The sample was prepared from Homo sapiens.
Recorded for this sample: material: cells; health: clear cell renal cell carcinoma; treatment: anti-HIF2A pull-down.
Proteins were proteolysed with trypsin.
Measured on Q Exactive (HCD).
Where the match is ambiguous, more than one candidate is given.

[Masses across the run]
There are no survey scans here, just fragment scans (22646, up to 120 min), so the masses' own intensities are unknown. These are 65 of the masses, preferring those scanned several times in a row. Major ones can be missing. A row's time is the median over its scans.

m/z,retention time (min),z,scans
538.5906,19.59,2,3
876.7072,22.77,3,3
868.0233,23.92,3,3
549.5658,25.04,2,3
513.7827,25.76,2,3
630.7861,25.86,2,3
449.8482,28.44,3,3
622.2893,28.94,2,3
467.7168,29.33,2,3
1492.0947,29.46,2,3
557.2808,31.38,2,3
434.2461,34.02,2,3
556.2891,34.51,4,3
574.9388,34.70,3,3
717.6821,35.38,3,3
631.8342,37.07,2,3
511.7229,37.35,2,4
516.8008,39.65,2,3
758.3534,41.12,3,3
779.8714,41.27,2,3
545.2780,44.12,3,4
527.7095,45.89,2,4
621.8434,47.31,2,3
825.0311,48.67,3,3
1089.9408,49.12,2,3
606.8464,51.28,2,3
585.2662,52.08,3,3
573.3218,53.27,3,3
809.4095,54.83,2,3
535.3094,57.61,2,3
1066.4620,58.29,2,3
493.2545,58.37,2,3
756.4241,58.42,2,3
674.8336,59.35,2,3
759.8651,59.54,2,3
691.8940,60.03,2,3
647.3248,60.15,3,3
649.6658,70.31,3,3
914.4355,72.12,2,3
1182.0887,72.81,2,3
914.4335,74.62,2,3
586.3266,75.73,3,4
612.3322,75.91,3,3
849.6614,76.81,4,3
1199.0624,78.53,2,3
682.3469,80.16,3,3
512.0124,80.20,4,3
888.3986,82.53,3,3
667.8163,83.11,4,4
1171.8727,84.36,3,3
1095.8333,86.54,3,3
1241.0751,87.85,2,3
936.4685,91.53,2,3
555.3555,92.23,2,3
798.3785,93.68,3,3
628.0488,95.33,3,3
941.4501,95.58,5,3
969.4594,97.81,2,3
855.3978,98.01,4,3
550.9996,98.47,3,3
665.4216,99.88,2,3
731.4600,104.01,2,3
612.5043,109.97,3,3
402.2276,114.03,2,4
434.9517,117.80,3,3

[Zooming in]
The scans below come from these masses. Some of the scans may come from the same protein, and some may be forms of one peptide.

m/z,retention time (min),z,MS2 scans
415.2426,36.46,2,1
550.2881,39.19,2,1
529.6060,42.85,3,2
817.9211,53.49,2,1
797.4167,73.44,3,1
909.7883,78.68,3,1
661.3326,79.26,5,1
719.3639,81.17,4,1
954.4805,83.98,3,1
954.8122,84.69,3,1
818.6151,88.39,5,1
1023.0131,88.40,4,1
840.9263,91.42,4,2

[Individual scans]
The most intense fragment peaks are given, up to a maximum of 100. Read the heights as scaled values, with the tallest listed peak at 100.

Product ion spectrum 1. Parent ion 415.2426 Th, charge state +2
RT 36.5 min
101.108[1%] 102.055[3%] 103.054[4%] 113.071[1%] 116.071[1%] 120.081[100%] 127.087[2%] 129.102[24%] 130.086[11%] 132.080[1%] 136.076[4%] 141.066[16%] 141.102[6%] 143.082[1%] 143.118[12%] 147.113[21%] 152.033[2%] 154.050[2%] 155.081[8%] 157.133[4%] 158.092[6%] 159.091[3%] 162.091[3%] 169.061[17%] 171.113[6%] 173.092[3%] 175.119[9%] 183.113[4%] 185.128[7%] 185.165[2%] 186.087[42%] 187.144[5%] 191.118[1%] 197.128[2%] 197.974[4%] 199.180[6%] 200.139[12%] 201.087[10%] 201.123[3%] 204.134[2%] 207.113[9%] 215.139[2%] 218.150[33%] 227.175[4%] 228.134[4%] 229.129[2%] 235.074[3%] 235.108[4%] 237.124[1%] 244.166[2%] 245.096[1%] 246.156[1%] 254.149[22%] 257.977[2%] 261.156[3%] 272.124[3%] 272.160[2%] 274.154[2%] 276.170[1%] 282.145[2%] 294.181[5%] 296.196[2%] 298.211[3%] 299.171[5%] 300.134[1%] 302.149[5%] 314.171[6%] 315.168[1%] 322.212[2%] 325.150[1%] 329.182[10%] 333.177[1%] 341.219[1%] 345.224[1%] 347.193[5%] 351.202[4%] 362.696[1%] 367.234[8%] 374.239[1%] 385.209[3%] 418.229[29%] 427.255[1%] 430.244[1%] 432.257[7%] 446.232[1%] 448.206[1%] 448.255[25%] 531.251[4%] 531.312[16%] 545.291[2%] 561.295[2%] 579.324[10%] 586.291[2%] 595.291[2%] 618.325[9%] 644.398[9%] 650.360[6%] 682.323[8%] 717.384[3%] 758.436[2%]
Leading candidate: ANLLAEAK
Estimated probability: 0.99
Identified fragments: immonium K (101.108) | immonium E (102.055) | y1-H2O (129.102) | y1-NH3 (130.086) | y1 (147.113) | a2 (158.092) | b2-NH3 (169.061) | b2 (186.087) | y2-H2O (200.139) | y2-NH3 (201.123) | y2 (218.150) | int AEA (272.124) | b3-NH3 (282.145) | int LLA (298.211) | b3 (299.171) | int LAE (314.171) | y3-H2O (329.182) | int NLL (341.219) | y3 (347.193) | int LAEA (385.209) | y4 (418.229) | int LLAE (427.255) | y5 (531.312) | y6 (644.398) | y7 (758.436)

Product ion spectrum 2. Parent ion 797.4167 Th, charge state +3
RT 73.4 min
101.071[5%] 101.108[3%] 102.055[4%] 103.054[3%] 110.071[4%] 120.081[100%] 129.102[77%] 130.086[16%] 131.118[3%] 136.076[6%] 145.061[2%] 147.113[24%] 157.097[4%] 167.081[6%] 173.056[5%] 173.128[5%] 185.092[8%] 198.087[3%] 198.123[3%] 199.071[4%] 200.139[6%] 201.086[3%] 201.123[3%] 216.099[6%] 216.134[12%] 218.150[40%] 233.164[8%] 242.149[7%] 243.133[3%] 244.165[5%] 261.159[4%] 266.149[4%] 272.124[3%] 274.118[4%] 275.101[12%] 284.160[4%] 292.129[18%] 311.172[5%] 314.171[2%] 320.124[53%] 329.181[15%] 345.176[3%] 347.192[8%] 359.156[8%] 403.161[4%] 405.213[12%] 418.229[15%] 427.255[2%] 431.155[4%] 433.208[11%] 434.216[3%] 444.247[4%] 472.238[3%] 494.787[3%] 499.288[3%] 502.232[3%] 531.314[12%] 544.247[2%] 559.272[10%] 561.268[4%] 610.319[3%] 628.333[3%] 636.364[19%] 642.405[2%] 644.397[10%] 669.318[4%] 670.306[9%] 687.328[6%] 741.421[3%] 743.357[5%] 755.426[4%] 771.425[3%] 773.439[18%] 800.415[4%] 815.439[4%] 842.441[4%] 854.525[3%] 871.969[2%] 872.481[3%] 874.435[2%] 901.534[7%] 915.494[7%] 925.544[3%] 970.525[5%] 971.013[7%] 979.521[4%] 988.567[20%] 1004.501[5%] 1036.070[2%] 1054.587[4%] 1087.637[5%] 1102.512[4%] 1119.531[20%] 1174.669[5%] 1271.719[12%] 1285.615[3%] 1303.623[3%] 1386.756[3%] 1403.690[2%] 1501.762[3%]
Leading candidate: N(+0.98)GFIQSLKDDPSVSKEILAEAK
Estimated probability: 0.98
Identified fragments: immonium Q (101.071) | immonium K (101.108) | immonium E (102.055) | immonium F (120.081) | y1-H2O (129.102) | y1-NH3 (130.086) | a2 (145.061) | y1 (147.113) | int PS-CO (157.097) | int PS-H2O (167.081) | b2 (173.056) | int PS (185.092) | int QS-H2O (198.087) | int SK-H2O (198.123) | y2-H2O (200.139) | int AE (201.086) | y2-NH3 (201.123) | int QS (216.099) | int SK (216.134) | y2 (218.150) | int FI-CO (233.164) | int IQ (242.149) | int EI (243.133) | int FI (261.159) | int PSV-H2O (266.149) | int AEA (272.124) | int PSV (284.160) | a3 (292.129) | int LAE (314.171) | b3 (320.124) | y3-H2O (329.181) | int SKE (345.176) | y3 (347.192) | int KDD (359.156) | a4 (405.213) | y4 (418.229) | int EILA (427.255) | b4 (433.208) | int SLKD (444.247) | int LKDD (472.238) | y9^2+ (494.787) | int PSVSK (499.288) | y5 (531.314) | b5 (561.268) | int PSVSKE (628.333) | y12^2+ (636.364) | y6 (644.397) | y7-H2O (755.426) | y7 (773.439) | y15^2+ (815.439) | y8 (901.534) | y17^2+ (915.494) | y18-H2O^2+ (970.525) | y18-NH3^2+ (971.013) | y18^2+ (979.521) | y9 (988.567) | b9 (1004.501) | y19^2+ (1036.070) | y10 (1087.637) | b10-NH3 (1102.512) | b10 (1119.531) | y11 (1174.669) | y12 (1271.719) | b12-H2O (1285.615) | b12 (1303.623) | y13 (1386.756) | y14 (1501.762)

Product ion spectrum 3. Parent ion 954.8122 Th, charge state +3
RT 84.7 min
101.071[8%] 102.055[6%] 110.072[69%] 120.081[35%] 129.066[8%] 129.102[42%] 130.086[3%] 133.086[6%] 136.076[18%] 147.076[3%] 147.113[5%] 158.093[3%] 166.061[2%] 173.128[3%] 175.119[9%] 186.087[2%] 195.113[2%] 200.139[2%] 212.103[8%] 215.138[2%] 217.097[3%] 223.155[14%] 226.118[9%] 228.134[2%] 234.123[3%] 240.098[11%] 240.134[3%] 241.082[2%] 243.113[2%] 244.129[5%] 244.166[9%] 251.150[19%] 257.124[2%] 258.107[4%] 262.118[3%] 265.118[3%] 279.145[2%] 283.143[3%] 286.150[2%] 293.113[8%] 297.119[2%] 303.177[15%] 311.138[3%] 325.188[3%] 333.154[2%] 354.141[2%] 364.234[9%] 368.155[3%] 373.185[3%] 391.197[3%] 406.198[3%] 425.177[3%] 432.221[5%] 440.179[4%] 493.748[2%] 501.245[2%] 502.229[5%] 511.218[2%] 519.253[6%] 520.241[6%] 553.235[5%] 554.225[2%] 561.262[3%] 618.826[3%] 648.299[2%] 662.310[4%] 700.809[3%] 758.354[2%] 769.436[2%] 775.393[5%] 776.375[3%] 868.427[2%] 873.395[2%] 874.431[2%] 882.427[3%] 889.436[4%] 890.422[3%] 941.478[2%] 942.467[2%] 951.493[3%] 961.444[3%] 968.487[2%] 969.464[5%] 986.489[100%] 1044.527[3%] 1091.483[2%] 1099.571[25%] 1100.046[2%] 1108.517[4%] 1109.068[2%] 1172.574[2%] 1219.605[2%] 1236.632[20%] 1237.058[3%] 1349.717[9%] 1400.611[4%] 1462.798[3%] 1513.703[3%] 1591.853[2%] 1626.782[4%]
Leading candidate: FNKEQ(+0.98)QNAFYEILHLPNLTEEQR
Estimated probability: 0.35
Not ruled out: FNKEQQN(+0.98)AFYEILHLPNLTEEQR 0.30; FN(+0.98)KEQQNAFYEILHLPNLTEEQR 0.25
Same sequence; the site is what is uncertain.
Identified fragments, taking the likeliest candidate: immonium Q (101.071) | immonium E (102.055) | immonium H (110.072) | immonium F (120.081) | immonium Y (136.076) | y1-NH3 (158.093) | y1 (175.119) | int NA (186.087) | int NL-CO (200.139) | int PN (212.103) | int LT (215.138) | int LH-CO (223.155) | int NL (228.134) | a2 (234.123) | int LH (251.150) | int Q(+0.98)Q (258.107) | b2 (262.118) | int YE-CO (265.118) | int FY-CO (283.143) | y2-NH3 (286.150) | int YE (293.113) | y2 (303.177) | int FY (311.138) | int LPN (325.188) | int NAF (333.154) | int ILH (364.234) | b3-NH3 (373.185) | int YEI (406.198) | y3 (432.221) | int FYE (440.179) | y8^2+ (493.748) | b4-H2O (501.245) | b4-NH3 (502.229) | int AFYE (511.218) | b4 (519.253) | y4 (561.262) | y10^2+ (618.826) | b5 (648.299) | y5 (662.310) | b11^2+ (700.809) | b6-H2O (758.354) | y6 (775.393) | b14^2+ (882.427) | y7 (889.436) | y15^2+ (951.493) | b8 (961.444) | y8-H2O (968.487) | y8-NH3 (969.464) | y8 (986.489) | b9-NH3 (1091.483) | y9 (1099.571) | y19^2+ (1172.574) | y10-NH3 (1219.605) | y10 (1236.632) | y11 (1349.717) | b11 (1400.611) | y12 (1462.798) | b12 (1513.703) | y13 (1591.853) | b13 (1626.782)

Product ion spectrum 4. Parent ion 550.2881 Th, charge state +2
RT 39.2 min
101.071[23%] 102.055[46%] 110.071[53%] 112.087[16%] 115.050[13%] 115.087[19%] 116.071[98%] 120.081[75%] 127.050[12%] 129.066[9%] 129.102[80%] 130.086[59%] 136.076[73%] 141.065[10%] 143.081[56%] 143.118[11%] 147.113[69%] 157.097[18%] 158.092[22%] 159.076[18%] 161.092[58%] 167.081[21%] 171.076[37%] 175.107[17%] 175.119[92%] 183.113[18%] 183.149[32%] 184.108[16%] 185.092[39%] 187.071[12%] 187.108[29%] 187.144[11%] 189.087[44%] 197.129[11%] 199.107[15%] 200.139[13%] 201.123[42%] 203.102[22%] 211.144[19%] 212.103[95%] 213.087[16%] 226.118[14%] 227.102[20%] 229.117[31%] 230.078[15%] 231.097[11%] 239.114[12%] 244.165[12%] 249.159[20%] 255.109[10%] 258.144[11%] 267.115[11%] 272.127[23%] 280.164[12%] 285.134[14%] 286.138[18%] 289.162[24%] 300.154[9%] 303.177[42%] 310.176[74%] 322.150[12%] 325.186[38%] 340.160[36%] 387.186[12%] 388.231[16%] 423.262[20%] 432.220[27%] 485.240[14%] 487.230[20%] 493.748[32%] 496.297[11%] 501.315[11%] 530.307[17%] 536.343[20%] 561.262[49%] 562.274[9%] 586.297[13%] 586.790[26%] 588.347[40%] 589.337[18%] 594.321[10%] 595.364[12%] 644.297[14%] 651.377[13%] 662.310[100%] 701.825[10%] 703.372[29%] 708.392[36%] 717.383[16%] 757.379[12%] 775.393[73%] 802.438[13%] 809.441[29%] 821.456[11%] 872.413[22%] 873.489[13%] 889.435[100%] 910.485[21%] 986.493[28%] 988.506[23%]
Leading candidate: LPNLTEEQR
Estimated probability: 0.99
Identified fragments: immonium Q (101.071) | immonium E (102.055) | immonium R-NH3 (112.087) | y1-NH3 (158.092) | y1 (175.119) | a2 (183.149) | b2 (211.144) | y4-H2O^2+ (272.127) | y2 (303.177) | b3 (325.186) | y3 (432.220) | y8^2+ (493.748) | y4 (561.262) | y5-H2O (644.297) | y5 (662.310) | y6-H2O (757.379) | y6 (775.393) | y7-NH3 (872.413) | y7 (889.435) | y8 (986.493)

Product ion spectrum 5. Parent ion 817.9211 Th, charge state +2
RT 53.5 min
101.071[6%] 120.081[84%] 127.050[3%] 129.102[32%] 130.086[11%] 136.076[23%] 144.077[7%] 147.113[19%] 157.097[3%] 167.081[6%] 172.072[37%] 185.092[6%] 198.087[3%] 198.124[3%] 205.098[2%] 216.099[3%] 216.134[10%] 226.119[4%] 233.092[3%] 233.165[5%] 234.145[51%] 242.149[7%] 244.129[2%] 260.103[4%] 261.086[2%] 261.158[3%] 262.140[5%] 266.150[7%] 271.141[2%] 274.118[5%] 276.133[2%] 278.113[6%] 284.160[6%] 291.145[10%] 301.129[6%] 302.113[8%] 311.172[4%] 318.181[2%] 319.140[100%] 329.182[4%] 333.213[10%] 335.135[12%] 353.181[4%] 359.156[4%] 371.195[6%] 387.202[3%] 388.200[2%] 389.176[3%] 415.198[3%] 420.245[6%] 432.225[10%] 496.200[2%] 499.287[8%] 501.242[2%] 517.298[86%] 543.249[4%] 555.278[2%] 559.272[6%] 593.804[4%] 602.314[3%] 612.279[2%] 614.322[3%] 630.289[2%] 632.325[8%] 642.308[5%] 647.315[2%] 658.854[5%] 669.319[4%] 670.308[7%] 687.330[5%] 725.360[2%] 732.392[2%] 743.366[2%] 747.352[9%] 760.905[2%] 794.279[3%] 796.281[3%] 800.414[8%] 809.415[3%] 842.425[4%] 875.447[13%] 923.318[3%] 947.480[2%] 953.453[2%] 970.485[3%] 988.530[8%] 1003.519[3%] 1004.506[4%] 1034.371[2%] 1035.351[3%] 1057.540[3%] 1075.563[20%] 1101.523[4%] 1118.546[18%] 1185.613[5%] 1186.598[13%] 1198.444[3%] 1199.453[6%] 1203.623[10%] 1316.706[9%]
Leading candidate: NGFIQSLKDDPSVSK
Estimated probability: 0.99
Identified fragments: immonium Q (101.071) | immonium F (120.081) | y1-H2O (129.102) | y1-NH3 (130.086) | a2 (144.077) | y1 (147.113) | int PS-CO (157.097) | int PS-H2O (167.081) | b2 (172.072) | int PS (185.092) | int QS-H2O (198.087) | int GF (205.098) | int QS (216.099) | y2-H2O (216.134) | int FI-CO (233.165) | y2 (234.145) | int IQ (242.149) | int KD (244.129) | int FI (261.158) | int PSV-H2O (266.150) | int PSV (284.160) | a3 (291.145) | b3-H2O (301.129) | b3-NH3 (302.113) | int IQS-H2O (311.172) | int GFI (318.181) | b3 (319.140) | int IQS (329.182) | y3 (333.213) | int KDD (359.156) | int PSVS (371.195) | b4-NH3 (415.198) | y4 (420.245) | b4 (432.225) | y5-H2O (499.287) | y5 (517.298) | y11-NH3^2+ (593.804) | y11^2+ (602.314) | b6-NH3 (630.289) | y6 (632.325) | b6 (647.315) | y12^2+ (658.854) | y13^2+ (732.392) | b7-NH3 (743.366) | y7 (747.352) | y14^2+ (760.905) | p-NH3^2+ (809.415) | y8 (875.447) | y9 (988.530) | b9 (1003.519) | y10 (1075.563) | b10-NH3 (1101.523) | b10 (1118.546) | y11-H2O (1185.613) | y11-NH3 (1186.598) | y11 (1203.623) | y12 (1316.706)

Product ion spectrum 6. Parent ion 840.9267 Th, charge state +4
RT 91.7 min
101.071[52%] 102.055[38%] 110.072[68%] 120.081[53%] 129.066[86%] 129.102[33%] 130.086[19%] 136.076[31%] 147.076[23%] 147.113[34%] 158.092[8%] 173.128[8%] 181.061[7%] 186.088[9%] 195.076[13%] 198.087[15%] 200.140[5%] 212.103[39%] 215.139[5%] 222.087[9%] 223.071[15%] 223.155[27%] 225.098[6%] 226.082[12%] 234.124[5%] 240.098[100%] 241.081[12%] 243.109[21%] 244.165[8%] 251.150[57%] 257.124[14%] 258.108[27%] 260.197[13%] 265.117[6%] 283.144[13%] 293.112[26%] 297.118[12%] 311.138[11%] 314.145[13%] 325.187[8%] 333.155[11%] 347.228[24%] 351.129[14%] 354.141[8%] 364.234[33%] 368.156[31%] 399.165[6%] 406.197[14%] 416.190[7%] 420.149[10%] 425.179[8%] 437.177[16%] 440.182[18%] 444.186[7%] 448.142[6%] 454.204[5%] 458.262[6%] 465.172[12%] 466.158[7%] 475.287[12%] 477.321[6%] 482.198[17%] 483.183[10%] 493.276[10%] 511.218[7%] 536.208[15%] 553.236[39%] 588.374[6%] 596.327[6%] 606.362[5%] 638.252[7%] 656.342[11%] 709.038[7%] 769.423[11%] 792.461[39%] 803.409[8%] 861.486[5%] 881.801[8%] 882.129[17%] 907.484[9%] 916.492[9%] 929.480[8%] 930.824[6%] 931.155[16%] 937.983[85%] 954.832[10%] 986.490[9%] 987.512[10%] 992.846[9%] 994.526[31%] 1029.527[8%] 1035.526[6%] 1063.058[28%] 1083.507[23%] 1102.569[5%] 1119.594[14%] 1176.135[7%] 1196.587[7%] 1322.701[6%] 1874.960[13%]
Leading candidate: EQQNAFYEILHLPNLTEEQRN(+0.98)GFIQSLK
Estimated probability: 0.98
Identified fragments: immonium Q (101.071) | a1 (102.055) | immonium H (110.072) | immonium F (120.081) | y1-H2O (129.102) | y1-NH3 (130.086) | immonium Y (136.076) | y1 (147.113) | int NA-CO (158.092) | int NA (186.088) | int PN (212.103) | int LT (215.139) | int LH-CO (223.155) | b2-H2O (240.098) | b2-NH3 (241.081) | int QN (243.109) | int LH (251.150) | int QQ (257.124) | b2 (258.108) | y2 (260.197) | int YE-CO (265.117) | int FY-CO (283.144) | int YE (293.112) | int FY (311.138) | int QNA (314.145) | int LPN (325.187) | int NAF (333.155) | y3 (347.228) | int ILH (364.234) | b3-H2O (368.156) | int YEI (406.197) | int FYE (440.182) | y4-NH3 (458.262) | y4 (475.287) | int ILHL (477.321) | b4-H2O (482.198) | b4-NH3 (483.183) | int EILH (493.276) | int AFYE (511.218) | b5-H2O (553.236) | y5 (588.374) | y10^2+ (596.327) | y18^3+ (709.038) | y7 (792.461) | y22^3+ (881.801) | y22^3+ isotope (882.129) | y8 (907.484) | y23^3+ (930.824) | y23^3+ isotope (931.155) | y16^2+ (937.983) | y17^2+ (994.526) | y18^2+ (1063.058) | y19^2+ (1119.594) | y20^2+ (1176.135) | y16 (1874.960)

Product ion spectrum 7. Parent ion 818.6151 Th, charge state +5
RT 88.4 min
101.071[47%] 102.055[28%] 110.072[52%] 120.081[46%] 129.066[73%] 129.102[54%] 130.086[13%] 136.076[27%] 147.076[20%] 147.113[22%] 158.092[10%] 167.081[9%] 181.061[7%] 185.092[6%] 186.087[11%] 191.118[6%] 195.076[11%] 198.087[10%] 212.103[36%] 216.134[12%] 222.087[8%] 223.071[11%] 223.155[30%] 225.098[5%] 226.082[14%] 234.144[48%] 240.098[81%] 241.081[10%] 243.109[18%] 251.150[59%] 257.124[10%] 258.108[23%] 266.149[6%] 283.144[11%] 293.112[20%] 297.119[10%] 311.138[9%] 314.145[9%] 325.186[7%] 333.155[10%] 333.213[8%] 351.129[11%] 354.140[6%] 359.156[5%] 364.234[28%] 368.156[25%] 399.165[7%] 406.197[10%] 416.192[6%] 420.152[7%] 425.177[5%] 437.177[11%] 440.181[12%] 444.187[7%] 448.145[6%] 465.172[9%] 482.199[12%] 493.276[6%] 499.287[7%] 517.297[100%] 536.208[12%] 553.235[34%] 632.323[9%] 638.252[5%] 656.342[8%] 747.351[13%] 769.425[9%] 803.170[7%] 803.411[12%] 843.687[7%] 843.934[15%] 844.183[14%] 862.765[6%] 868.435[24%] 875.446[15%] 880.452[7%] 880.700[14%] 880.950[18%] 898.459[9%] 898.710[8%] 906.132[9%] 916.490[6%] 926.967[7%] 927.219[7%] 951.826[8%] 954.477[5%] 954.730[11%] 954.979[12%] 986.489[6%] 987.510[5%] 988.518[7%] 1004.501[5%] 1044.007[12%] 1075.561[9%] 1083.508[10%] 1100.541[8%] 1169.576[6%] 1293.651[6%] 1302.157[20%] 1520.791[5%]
Against scan 6, this peptide measures about 728.36 Da heavier. The peaks in common include that scan's b2 and y1. Moved by the same mass, divided by the ion's charge: scan 6's y7 to 1520.791 (y14 here), y16^2+ to 1302.157 (y23^2+ here).
Leading candidate: EQQNAFYEILHLPNLTEEQRN(+0.98)GFIQSLKDDPSVSK
Estimated probability: 0.60
Not ruled out: EQQNAFYEILHLPNLTEEQRNGFIQSLKDDPSVSK isolated at M+1 0.15; EQQNAFYEILHLPN(+0.98)LTEEQRNGFIQSLKDDPSVSK 0.10
Identified fragments, taking the likeliest candidate: immonium Q (101.071) | a1 (102.055) | immonium H (110.072) | immonium F (120.081) | y1-H2O (129.102) | y1-NH3 (130.086) | immonium Y (136.076) | y1 (147.113) | int NA-CO (158.092) | int PS-H2O (167.081) | int PS (185.092) | int NA (186.087) | int PN (212.103) | y2-H2O (216.134) | int LH-CO (223.155) | y2 (234.144) | b2-H2O (240.098) | b2-NH3 (241.081) | int QN (243.109) | int LH (251.150) | int QQ (257.124) | b2 (258.108) | int FY-CO (283.144) | int YE (293.112) | int FY (311.138) | int QNA (314.145) | int LPN (325.186) | int NAF (333.155) | y3 (333.213) | int KDD (359.156) | int ILH (364.234) | b3-H2O (368.156) | int YEI (406.197) | int FYE (440.181) | b4-H2O (482.199) | int EILH (493.276) | y5-H2O (499.287) | y5 (517.297) | b5-H2O (553.235) | y6 (632.323) | y7 (747.351) | y23^3+ (868.435) | y8 (875.446) | y24^3+ (906.132) | y10 (1075.561) | y23^2+ (1302.157) | y14 (1520.791)

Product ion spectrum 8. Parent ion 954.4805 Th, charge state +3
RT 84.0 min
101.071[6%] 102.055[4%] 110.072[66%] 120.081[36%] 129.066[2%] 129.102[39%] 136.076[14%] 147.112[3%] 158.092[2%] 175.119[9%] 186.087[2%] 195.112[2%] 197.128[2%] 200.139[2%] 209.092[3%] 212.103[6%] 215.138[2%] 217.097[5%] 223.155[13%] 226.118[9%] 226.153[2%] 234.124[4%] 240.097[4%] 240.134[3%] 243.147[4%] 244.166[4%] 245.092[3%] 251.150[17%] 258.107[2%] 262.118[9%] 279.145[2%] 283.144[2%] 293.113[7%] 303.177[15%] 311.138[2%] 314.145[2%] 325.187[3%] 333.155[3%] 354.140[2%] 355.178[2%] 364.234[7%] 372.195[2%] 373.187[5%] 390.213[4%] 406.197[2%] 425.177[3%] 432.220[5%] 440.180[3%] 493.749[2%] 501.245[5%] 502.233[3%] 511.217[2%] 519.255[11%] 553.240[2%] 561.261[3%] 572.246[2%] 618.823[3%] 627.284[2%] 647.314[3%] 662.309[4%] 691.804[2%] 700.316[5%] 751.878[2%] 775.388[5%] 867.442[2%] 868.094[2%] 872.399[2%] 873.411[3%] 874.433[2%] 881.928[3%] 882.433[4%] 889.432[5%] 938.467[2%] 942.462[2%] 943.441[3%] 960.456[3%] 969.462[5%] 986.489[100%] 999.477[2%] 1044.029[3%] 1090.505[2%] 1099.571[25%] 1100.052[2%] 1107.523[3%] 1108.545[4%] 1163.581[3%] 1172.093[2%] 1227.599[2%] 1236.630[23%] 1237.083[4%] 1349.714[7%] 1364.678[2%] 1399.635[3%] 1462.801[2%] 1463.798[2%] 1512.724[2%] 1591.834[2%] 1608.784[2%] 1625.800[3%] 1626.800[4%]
Relative to scan 4, this peptide measures about 1761.86 Da heavier. Recurring here: that scan's y1, y2, y3, y4, y5, y8 and y8^2+.
Leading candidate: FNKEQQNAFYEILHLPNLTEEQR
Estimated probability: 0.99
Identified fragments: immonium Q (101.071) | immonium E (102.055) | immonium H (110.072) | immonium F (120.081) | immonium Y (136.076) | y1-NH3 (158.092) | y1 (175.119) | int NA (186.087) | int LT-H2O (197.128) | int PN (212.103) | int LT (215.138) | int LH-CO (223.155) | a2 (234.124) | int EQ-H2O (240.097) | int NK (243.147) | b2-NH3 (245.092) | int LH (251.150) | int EQ (258.107) | b2 (262.118) | int FY-CO (283.144) | int YE (293.113) | y2 (303.177) | int FY (311.138) | int QNA (314.145) | int LPN (325.187) | int NAF (333.155) | int ILH (364.234) | b3-NH3 (373.187) | b3 (390.213) | int YEI (406.197) | y3 (432.220) | int FYE (440.180) | y8^2+ (493.749) | b4-H2O (501.245) | b4-NH3 (502.233) | int AFYE (511.217) | b4 (519.255) | y4 (561.261) | y10^2+ (618.823) | b10-NH3^2+ (627.284) | b5 (647.314) | y5 (662.309) | b11-NH3^2+ (691.804) | b11^2+ (700.316) | y21^3+ (867.442) | b14-NH3^2+ (873.411) | b14^2+ (881.928) | b14^2+ isotope (882.433) | b15^2+ (938.467) | b8 (960.456) | y8-NH3 (969.462) | y8 (986.489) | b17^2+ (1044.029) | b9-NH3 (1090.505) | y9 (1099.571) | b9 (1107.523) | y19-NH3^2+ (1163.581) | y19^2+ (1172.093) | y20-H2O^2+ (1227.599) | y10 (1236.630) | y11 (1349.714) | b11 (1399.635) | y12 (1462.801) | y12 isotope (1463.798) | b12 (1512.724) | y13 (1591.834) | b13 (1625.800) | b13 isotope (1626.800)

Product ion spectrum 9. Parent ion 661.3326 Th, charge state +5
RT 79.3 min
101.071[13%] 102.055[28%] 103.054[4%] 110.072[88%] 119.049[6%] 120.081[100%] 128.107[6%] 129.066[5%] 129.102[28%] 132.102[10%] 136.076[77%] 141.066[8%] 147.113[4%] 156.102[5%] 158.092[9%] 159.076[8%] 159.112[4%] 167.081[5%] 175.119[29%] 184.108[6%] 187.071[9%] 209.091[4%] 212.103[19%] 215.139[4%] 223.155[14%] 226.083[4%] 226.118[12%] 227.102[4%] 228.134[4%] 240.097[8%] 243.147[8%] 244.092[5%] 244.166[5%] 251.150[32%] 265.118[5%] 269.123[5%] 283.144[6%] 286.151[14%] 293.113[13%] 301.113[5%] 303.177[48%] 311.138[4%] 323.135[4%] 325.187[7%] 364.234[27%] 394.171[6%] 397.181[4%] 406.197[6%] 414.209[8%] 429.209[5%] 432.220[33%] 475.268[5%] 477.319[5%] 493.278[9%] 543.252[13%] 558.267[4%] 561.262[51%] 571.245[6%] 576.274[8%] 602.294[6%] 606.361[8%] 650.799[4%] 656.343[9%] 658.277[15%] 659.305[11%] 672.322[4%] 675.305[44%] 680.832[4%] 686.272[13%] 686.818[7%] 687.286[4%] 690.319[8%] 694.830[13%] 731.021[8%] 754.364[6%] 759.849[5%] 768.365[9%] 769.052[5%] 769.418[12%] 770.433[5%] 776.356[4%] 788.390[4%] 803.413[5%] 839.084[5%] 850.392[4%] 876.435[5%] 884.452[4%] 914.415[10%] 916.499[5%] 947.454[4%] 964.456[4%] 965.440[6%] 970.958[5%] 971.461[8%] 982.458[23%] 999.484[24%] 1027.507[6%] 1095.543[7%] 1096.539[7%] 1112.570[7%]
Leading candidate: ADNKFNKEQQNAFYEILHLPNLNEEQR
Estimated probability: 0.99
Identified fragments: immonium Q (101.071) | immonium E (102.055) | immonium H (110.072) | immonium F (120.081) | immonium Y (136.076) | y1-NH3 (158.092) | a2 (159.076) | y1 (175.119) | int PN-CO (184.108) | b2 (187.071) | int PN (212.103) | int LH-CO (223.155) | int NE-H2O (226.083) | int NL (228.134) | int NK (243.147) | int NE (244.092) | int LH (251.150) | int YE-CO (265.118) | int FY-CO (283.144) | y2-NH3 (286.151) | int YE (293.113) | b3 (301.113) | y2 (303.177) | int FY (311.138) | int LPN (325.187) | int ILH (364.234) | int YEI (406.197) | y3-H2O (414.209) | b4 (429.209) | y3 (432.220) | int ILHL (477.319) | int EILH (493.278) | y4-H2O (543.252) | b5-H2O (558.267) | y4 (561.262) | b5 (576.274) | b10^2+ (602.294) | b11-NH3^2+ (650.799) | y5-NH3 (658.277) | b11^2+ (659.305) | y5 (675.305) | b6 (690.319) | b12^2+ (694.830) | b18^3+ (731.021) | b13-NH3^2+ (759.849) | b13^2+ (768.365) | y6 (788.390) | b21^3+ (839.084) | y14^2+ (884.452) | b15^2+ (914.415) | b8 (947.454) | b16^2+ (970.958) | b16^2+ isotope (971.461) | y8-NH3 (982.458) | y8 (999.484) | b17^2+ (1027.507) | y9-NH3 (1095.543) | y9-NH3 isotope (1096.539) | y9 (1112.570)

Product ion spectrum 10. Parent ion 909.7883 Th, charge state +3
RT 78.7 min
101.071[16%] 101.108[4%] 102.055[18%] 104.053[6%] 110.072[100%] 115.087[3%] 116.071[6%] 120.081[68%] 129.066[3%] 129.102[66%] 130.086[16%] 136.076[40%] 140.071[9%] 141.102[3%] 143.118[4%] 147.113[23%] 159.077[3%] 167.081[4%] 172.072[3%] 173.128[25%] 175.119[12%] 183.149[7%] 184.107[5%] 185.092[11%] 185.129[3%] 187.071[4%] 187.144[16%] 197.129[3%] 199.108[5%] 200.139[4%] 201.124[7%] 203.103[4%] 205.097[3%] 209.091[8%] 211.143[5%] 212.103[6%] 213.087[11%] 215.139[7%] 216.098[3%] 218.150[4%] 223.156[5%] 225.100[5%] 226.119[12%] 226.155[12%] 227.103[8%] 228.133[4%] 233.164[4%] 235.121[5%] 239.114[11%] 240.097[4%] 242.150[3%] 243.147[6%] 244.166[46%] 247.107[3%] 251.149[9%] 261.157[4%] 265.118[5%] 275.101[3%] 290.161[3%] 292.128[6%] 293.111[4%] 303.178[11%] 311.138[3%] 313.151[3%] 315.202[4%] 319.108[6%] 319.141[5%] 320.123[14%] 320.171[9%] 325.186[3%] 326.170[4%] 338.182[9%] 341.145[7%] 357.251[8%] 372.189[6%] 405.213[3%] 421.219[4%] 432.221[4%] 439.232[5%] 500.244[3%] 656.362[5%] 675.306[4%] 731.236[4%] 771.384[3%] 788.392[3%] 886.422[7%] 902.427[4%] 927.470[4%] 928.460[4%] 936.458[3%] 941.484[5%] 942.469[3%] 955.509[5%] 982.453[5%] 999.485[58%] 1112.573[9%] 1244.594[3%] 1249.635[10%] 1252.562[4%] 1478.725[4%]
Against scan 9, the neutral mass is about 575.28 Da lighter. Shared peaks include scan 9's y1, y2, y3, y5, y6, y8 and y9.
Leading candidate: NKEQQNAFYEILHLPNLNEEQR
Estimated probability: 0.99
Identified fragments: immonium Q (101.071) | immonium K (101.108) | immonium E (102.055) | immonium H (110.072) | immonium F (120.081) | immonium Y (136.076) | y1 (175.119) | b2-NH3 (226.119) | b2 (243.147) | y2 (303.178) | int LPN (325.186) | b3 (372.189) | y3 (432.221) | int PNLN (439.232) | b4 (500.244) | y5 (675.306) | y6 (788.392) | y7 (902.427) | y8-NH3 (982.453) | y8 (999.485) | y9 (1112.573) | y10 (1249.635) | b10 (1252.562) | b12 (1478.725)

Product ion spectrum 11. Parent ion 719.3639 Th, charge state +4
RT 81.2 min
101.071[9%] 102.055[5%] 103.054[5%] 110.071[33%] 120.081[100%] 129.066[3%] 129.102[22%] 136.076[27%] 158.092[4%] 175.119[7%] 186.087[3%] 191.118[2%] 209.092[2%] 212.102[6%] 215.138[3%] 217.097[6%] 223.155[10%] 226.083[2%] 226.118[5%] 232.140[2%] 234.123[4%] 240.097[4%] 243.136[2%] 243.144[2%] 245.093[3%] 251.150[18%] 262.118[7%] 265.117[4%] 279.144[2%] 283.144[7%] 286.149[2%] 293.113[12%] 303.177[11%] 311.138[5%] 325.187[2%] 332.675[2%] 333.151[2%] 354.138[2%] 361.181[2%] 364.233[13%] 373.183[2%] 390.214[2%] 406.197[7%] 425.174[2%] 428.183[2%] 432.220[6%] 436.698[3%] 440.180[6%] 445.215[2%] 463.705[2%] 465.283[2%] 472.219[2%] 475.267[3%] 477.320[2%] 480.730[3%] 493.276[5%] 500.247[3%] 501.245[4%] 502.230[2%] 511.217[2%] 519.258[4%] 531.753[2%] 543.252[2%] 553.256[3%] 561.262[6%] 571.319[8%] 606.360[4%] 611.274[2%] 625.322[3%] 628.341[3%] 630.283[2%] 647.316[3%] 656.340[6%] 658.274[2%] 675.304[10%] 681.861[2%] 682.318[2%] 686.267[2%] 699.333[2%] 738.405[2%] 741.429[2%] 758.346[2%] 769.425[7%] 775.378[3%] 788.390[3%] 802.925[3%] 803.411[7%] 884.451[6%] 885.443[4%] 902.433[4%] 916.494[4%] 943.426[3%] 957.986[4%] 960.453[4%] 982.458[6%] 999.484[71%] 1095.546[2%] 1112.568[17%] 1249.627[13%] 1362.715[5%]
Against scan 10, the neutral mass is about 147.08 Da heavier. Recurring here: that scan's y2, y3, y5, y6, y7, y8, y9 and y10. Shifted by that mass: that scan's b4 to 647.316 (b5 here).
Leading candidate: FNKEQQNAFYEILHLPNLNEEQR
Estimated probability: 0.99
Identified fragments: immonium Q (101.071) | immonium E (102.055) | immonium H (110.071) | immonium F (120.081) | immonium Y (136.076) | y1-NH3 (158.092) | y1 (175.119) | int NA (186.087) | int PN (212.102) | int EI-CO (215.138) | int LH-CO (223.155) | a2 (234.123) | int EI (243.136) | int NK (243.144) | b2-NH3 (245.093) | int LH (251.150) | b2 (262.118) | int YE-CO (265.117) | int FY-CO (283.144) | y2-NH3 (286.149) | int YE (293.113) | y2 (303.177) | int FY (311.138) | int LPN (325.187) | int ILH (364.233) | b3-NH3 (373.183) | b3 (390.214) | int YEI (406.197) | y3 (432.220) | b7-NH3^2+ (436.698) | int FYE (440.180) | b7^2+ (445.215) | b8-NH3^2+ (472.219) | int ILHL (477.320) | b8^2+ (480.730) | int EILH (493.276) | y8^2+ (500.247) | b4-H2O (501.245) | b4-NH3 (502.230) | int AFYE (511.217) | b4 (519.258) | y4-H2O (543.252) | y4 (561.262) | y10^2+ (625.322) | b5-NH3 (630.283) | b5 (647.316) | y5-NH3 (658.274) | y5 (675.304) | y11^2+ (681.861) | y12^2+ (738.405) | b6-NH3 (758.346) | b6 (775.378) | y6 (788.390) | y13^2+ (802.925) | y14^2+ (884.451) | y7 (902.433) | b8-NH3 (943.426) | y15^2+ (957.986) | b8 (960.453) | y8-NH3 (982.458) | y8 (999.484) | y9-NH3 (1095.546) | y9 (1112.568) | y10 (1249.627) | y11 (1362.715)

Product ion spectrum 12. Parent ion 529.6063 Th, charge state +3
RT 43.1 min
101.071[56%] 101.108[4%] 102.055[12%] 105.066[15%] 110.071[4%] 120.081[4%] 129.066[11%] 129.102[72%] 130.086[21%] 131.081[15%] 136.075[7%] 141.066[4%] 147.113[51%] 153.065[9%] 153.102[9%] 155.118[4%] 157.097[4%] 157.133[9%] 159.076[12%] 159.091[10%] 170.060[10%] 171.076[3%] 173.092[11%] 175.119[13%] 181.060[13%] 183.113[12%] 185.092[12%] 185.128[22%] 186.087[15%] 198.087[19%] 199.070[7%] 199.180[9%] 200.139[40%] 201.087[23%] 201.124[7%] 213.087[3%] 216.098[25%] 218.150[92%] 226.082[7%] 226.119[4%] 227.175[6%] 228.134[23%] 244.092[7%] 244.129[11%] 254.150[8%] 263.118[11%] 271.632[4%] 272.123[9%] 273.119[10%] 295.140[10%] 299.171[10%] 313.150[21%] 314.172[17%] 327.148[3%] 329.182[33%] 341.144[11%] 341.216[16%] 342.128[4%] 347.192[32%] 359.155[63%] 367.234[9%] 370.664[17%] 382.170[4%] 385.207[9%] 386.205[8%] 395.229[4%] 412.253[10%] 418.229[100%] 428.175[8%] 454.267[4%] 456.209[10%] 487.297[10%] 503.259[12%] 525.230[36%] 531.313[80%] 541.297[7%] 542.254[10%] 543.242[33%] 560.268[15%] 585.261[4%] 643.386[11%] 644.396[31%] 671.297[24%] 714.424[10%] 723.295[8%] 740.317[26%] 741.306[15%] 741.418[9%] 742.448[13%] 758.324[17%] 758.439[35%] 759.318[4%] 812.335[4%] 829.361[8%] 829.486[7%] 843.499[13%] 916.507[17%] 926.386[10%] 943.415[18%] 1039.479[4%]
Compared with scan 1, the neutral mass is about 757.33 Da heavier. Recurring here: scan 1's y1, y2, y3, y4, y5, y6 and y7. Moved by the same mass: that scan's b2 to 943.415 (b9 here).
Leading candidate: KDDPSQSANLLAEAK
Estimated probability: 0.99
Identified fragments: immonium Q (101.071) | a1 (101.108) | immonium E (102.055) | y1-H2O (129.102) | y1-NH3 (130.086) | int SA-CO (131.081) | int SA-H2O (141.066) | y1 (147.113) | int PS-CO (157.097) | int LA-CO (157.133) | int SA (159.076) | b3-H2O^2+ (171.076) | int AE-CO (173.092) | int PS (185.092) | int LA (185.128) | int AN (186.087) | int SQ-H2O (198.087) | int LL-CO (199.180) | y2-H2O (200.139) | int AE (201.087) | y2-NH3 (201.124) | int DP (213.087) | int SQ (216.098) | y2 (218.150) | b2-H2O (226.119) | int LL (227.175) | int NL (228.134) | b2 (244.129) | b5-H2O^2+ (263.118) | b5^2+ (272.123) | int SAN (273.119) | int PSQ-H2O (295.140) | int ANL (299.171) | int PSQ (313.150) | int LAE (314.172) | b6-H2O^2+ (327.148) | y3-H2O (329.182) | b3-H2O (341.144) | int NLL (341.216) | b3-NH3 (342.128) | y3 (347.192) | b3 (359.155) | b7-H2O^2+ (370.664) | int LAEA (385.207) | int SANL (386.205) | int ANLL (412.253) | y4 (418.229) | int DPSQ (428.175) | b4 (456.209) | b5-H2O (525.230) | y5 (531.313) | b5 (543.242) | int PSQSAN (585.261) | y6 (644.396) | b6 (671.297) | b7-H2O (740.317) | b7-NH3 (741.306) | y7-NH3 (741.418) | b7 (758.324) | y7 (758.439) | b8-NH3 (812.335) | b8 (829.361) | y9 (916.507) | b9-NH3 (926.386) | b9 (943.415)

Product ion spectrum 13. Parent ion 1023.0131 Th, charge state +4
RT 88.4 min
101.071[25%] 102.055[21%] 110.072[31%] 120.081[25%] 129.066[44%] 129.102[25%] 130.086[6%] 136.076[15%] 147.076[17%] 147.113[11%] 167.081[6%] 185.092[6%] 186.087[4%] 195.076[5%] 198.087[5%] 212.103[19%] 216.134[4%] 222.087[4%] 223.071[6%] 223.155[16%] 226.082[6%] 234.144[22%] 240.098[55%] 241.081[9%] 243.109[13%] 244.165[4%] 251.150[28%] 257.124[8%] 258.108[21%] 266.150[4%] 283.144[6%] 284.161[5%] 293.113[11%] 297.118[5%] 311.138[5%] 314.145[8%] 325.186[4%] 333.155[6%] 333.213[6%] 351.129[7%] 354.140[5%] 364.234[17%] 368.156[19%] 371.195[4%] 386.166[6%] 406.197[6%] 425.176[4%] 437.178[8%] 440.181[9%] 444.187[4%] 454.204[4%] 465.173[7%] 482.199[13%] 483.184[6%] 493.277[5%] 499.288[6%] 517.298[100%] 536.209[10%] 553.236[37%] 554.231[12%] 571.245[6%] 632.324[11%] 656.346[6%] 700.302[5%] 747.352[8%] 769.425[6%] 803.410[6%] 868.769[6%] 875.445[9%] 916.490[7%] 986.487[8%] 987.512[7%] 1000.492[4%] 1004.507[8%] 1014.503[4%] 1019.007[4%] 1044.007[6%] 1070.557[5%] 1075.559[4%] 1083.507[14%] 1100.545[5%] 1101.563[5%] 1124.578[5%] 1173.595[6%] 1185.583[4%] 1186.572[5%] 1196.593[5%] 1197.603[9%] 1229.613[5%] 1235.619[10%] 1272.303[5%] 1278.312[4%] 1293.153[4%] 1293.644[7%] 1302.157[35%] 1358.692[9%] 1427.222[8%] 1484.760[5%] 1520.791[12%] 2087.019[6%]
Against scan 6, the neutral mass is about 728.35 Da heavier. Shared peaks include scan 6's b2 and y1. Shifted by that mass, divided by the ion's charge: that scan's y3 to 1075.559 (y10 here), y7 to 1520.791 (y14 here), y16^2+ to 1302.157 (y23^2+ here), y17^2+ to 1358.692 (y24^2+ here), y18^2+ to 1427.222 (y25^2+ here).
Leading candidate: EQQNAFYEILHLPNLTEEQRN(+0.98)GFIQSLKDDPSVSK
Estimated probability: 0.90
Identified fragments: immonium Q (101.071) | a1 (102.055) | immonium H (110.072) | immonium F (120.081) | y1-H2O (129.102) | y1-NH3 (130.086) | immonium Y (136.076) | y1 (147.113) | int PS-H2O (167.081) | int PS (185.092) | int NA (186.087) | int PN (212.103) | y2-H2O (216.134) | int LH-CO (223.155) | y2 (234.144) | b2-H2O (240.098) | b2-NH3 (241.081) | int QN (243.109) | int LH (251.150) | int QQ (257.124) | b2 (258.108) | int PSV-H2O (266.150) | int FY-CO (283.144) | int PSV (284.161) | int YE (293.113) | int FY (311.138) | int QNA (314.145) | int LPN (325.186) | int NAF (333.155) | y3 (333.213) | int ILH (364.234) | b3-H2O (368.156) | int PSVS (371.195) | b3 (386.166) | int YEI (406.197) | int FYE (440.181) | b4-H2O (482.199) | b4-NH3 (483.184) | int EILH (493.277) | y5-H2O (499.288) | y5 (517.298) | b5-H2O (553.236) | b5 (571.245) | y6 (632.324) | b6-H2O (700.302) | y7 (747.352) | y8 (875.445) | y10 (1075.559) | y29^3+ (1124.578) | y30^3+ (1173.595) | y21^2+ (1196.593) | y23-H2O^2+ (1293.153) | y23-NH3^2+ (1293.644) | y23^2+ (1302.157) | y24^2+ (1358.692) | y25^2+ (1427.222) | y14 (1520.791)

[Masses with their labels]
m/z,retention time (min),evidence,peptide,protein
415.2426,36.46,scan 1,ANLLAEAK,"spa of Staphylococcus aureus, a contaminant"
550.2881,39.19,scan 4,LPNLTEEQR,"spa of Staphylococcus aureus, a contaminant"
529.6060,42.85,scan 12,KDDPSQSANLLAEAK,"spa of Staphylococcus aureus, a contaminant"
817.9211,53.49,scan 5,NGFIQSLKDDPSVSK,"spa of Staphylococcus aureus, a contaminant"
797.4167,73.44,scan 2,N(+0.98)GFIQSLKDDPSVSKEILAEAK,"spa of Staphylococcus aureus, a contaminant"
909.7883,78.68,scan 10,NKEQQNAFYEILHLPNLNEEQR,"spa of Staphylococcus aureus, a contaminant"
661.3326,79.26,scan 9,ADNKFNKEQQNAFYEILHLPNLNEEQR,"spa of Staphylococcus aureus, a contaminant"
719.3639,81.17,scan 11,FNKEQQNAFYEILHLPNLNEEQR,"spa of Staphylococcus aureus, a contaminant"
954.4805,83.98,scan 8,FNKEQQNAFYEILHLPNLTEEQR,"spa of Staphylococcus aureus, a contaminant"
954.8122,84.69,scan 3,FNKEQ(+0.98)QNAFYEILHLPNLTEEQR (site uncertain),"spa of Staphylococcus aureus, a contaminant"
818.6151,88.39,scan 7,EQQNAFYEILHLPNLTEEQRN(+0.98)GFIQSLKDDPSVSK (modification uncertain),"spa of Staphylococcus aureus, a contaminant"
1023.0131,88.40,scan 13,EQQNAFYEILHLPNLTEEQRN(+0.98)GFIQSLKDDPSVSK,"spa of Staphylococcus aureus, a contaminant"
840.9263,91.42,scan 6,EQQNAFYEILHLPNLTEEQRN(+0.98)GFIQSLK,"spa of Staphylococcus aureus, a contaminant"

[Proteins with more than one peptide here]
- Scans 1, 2, 3, 4, 5, 6, 7, 8, 9, 10, 11, 12 and 13: 11 peptides of Immunoglobulin G-binding protein A (spa, P38507, Staphylococcus aureus), a common contaminant. These scans cover residues 188-202, 212-238 and 274-318 of its 508 residues.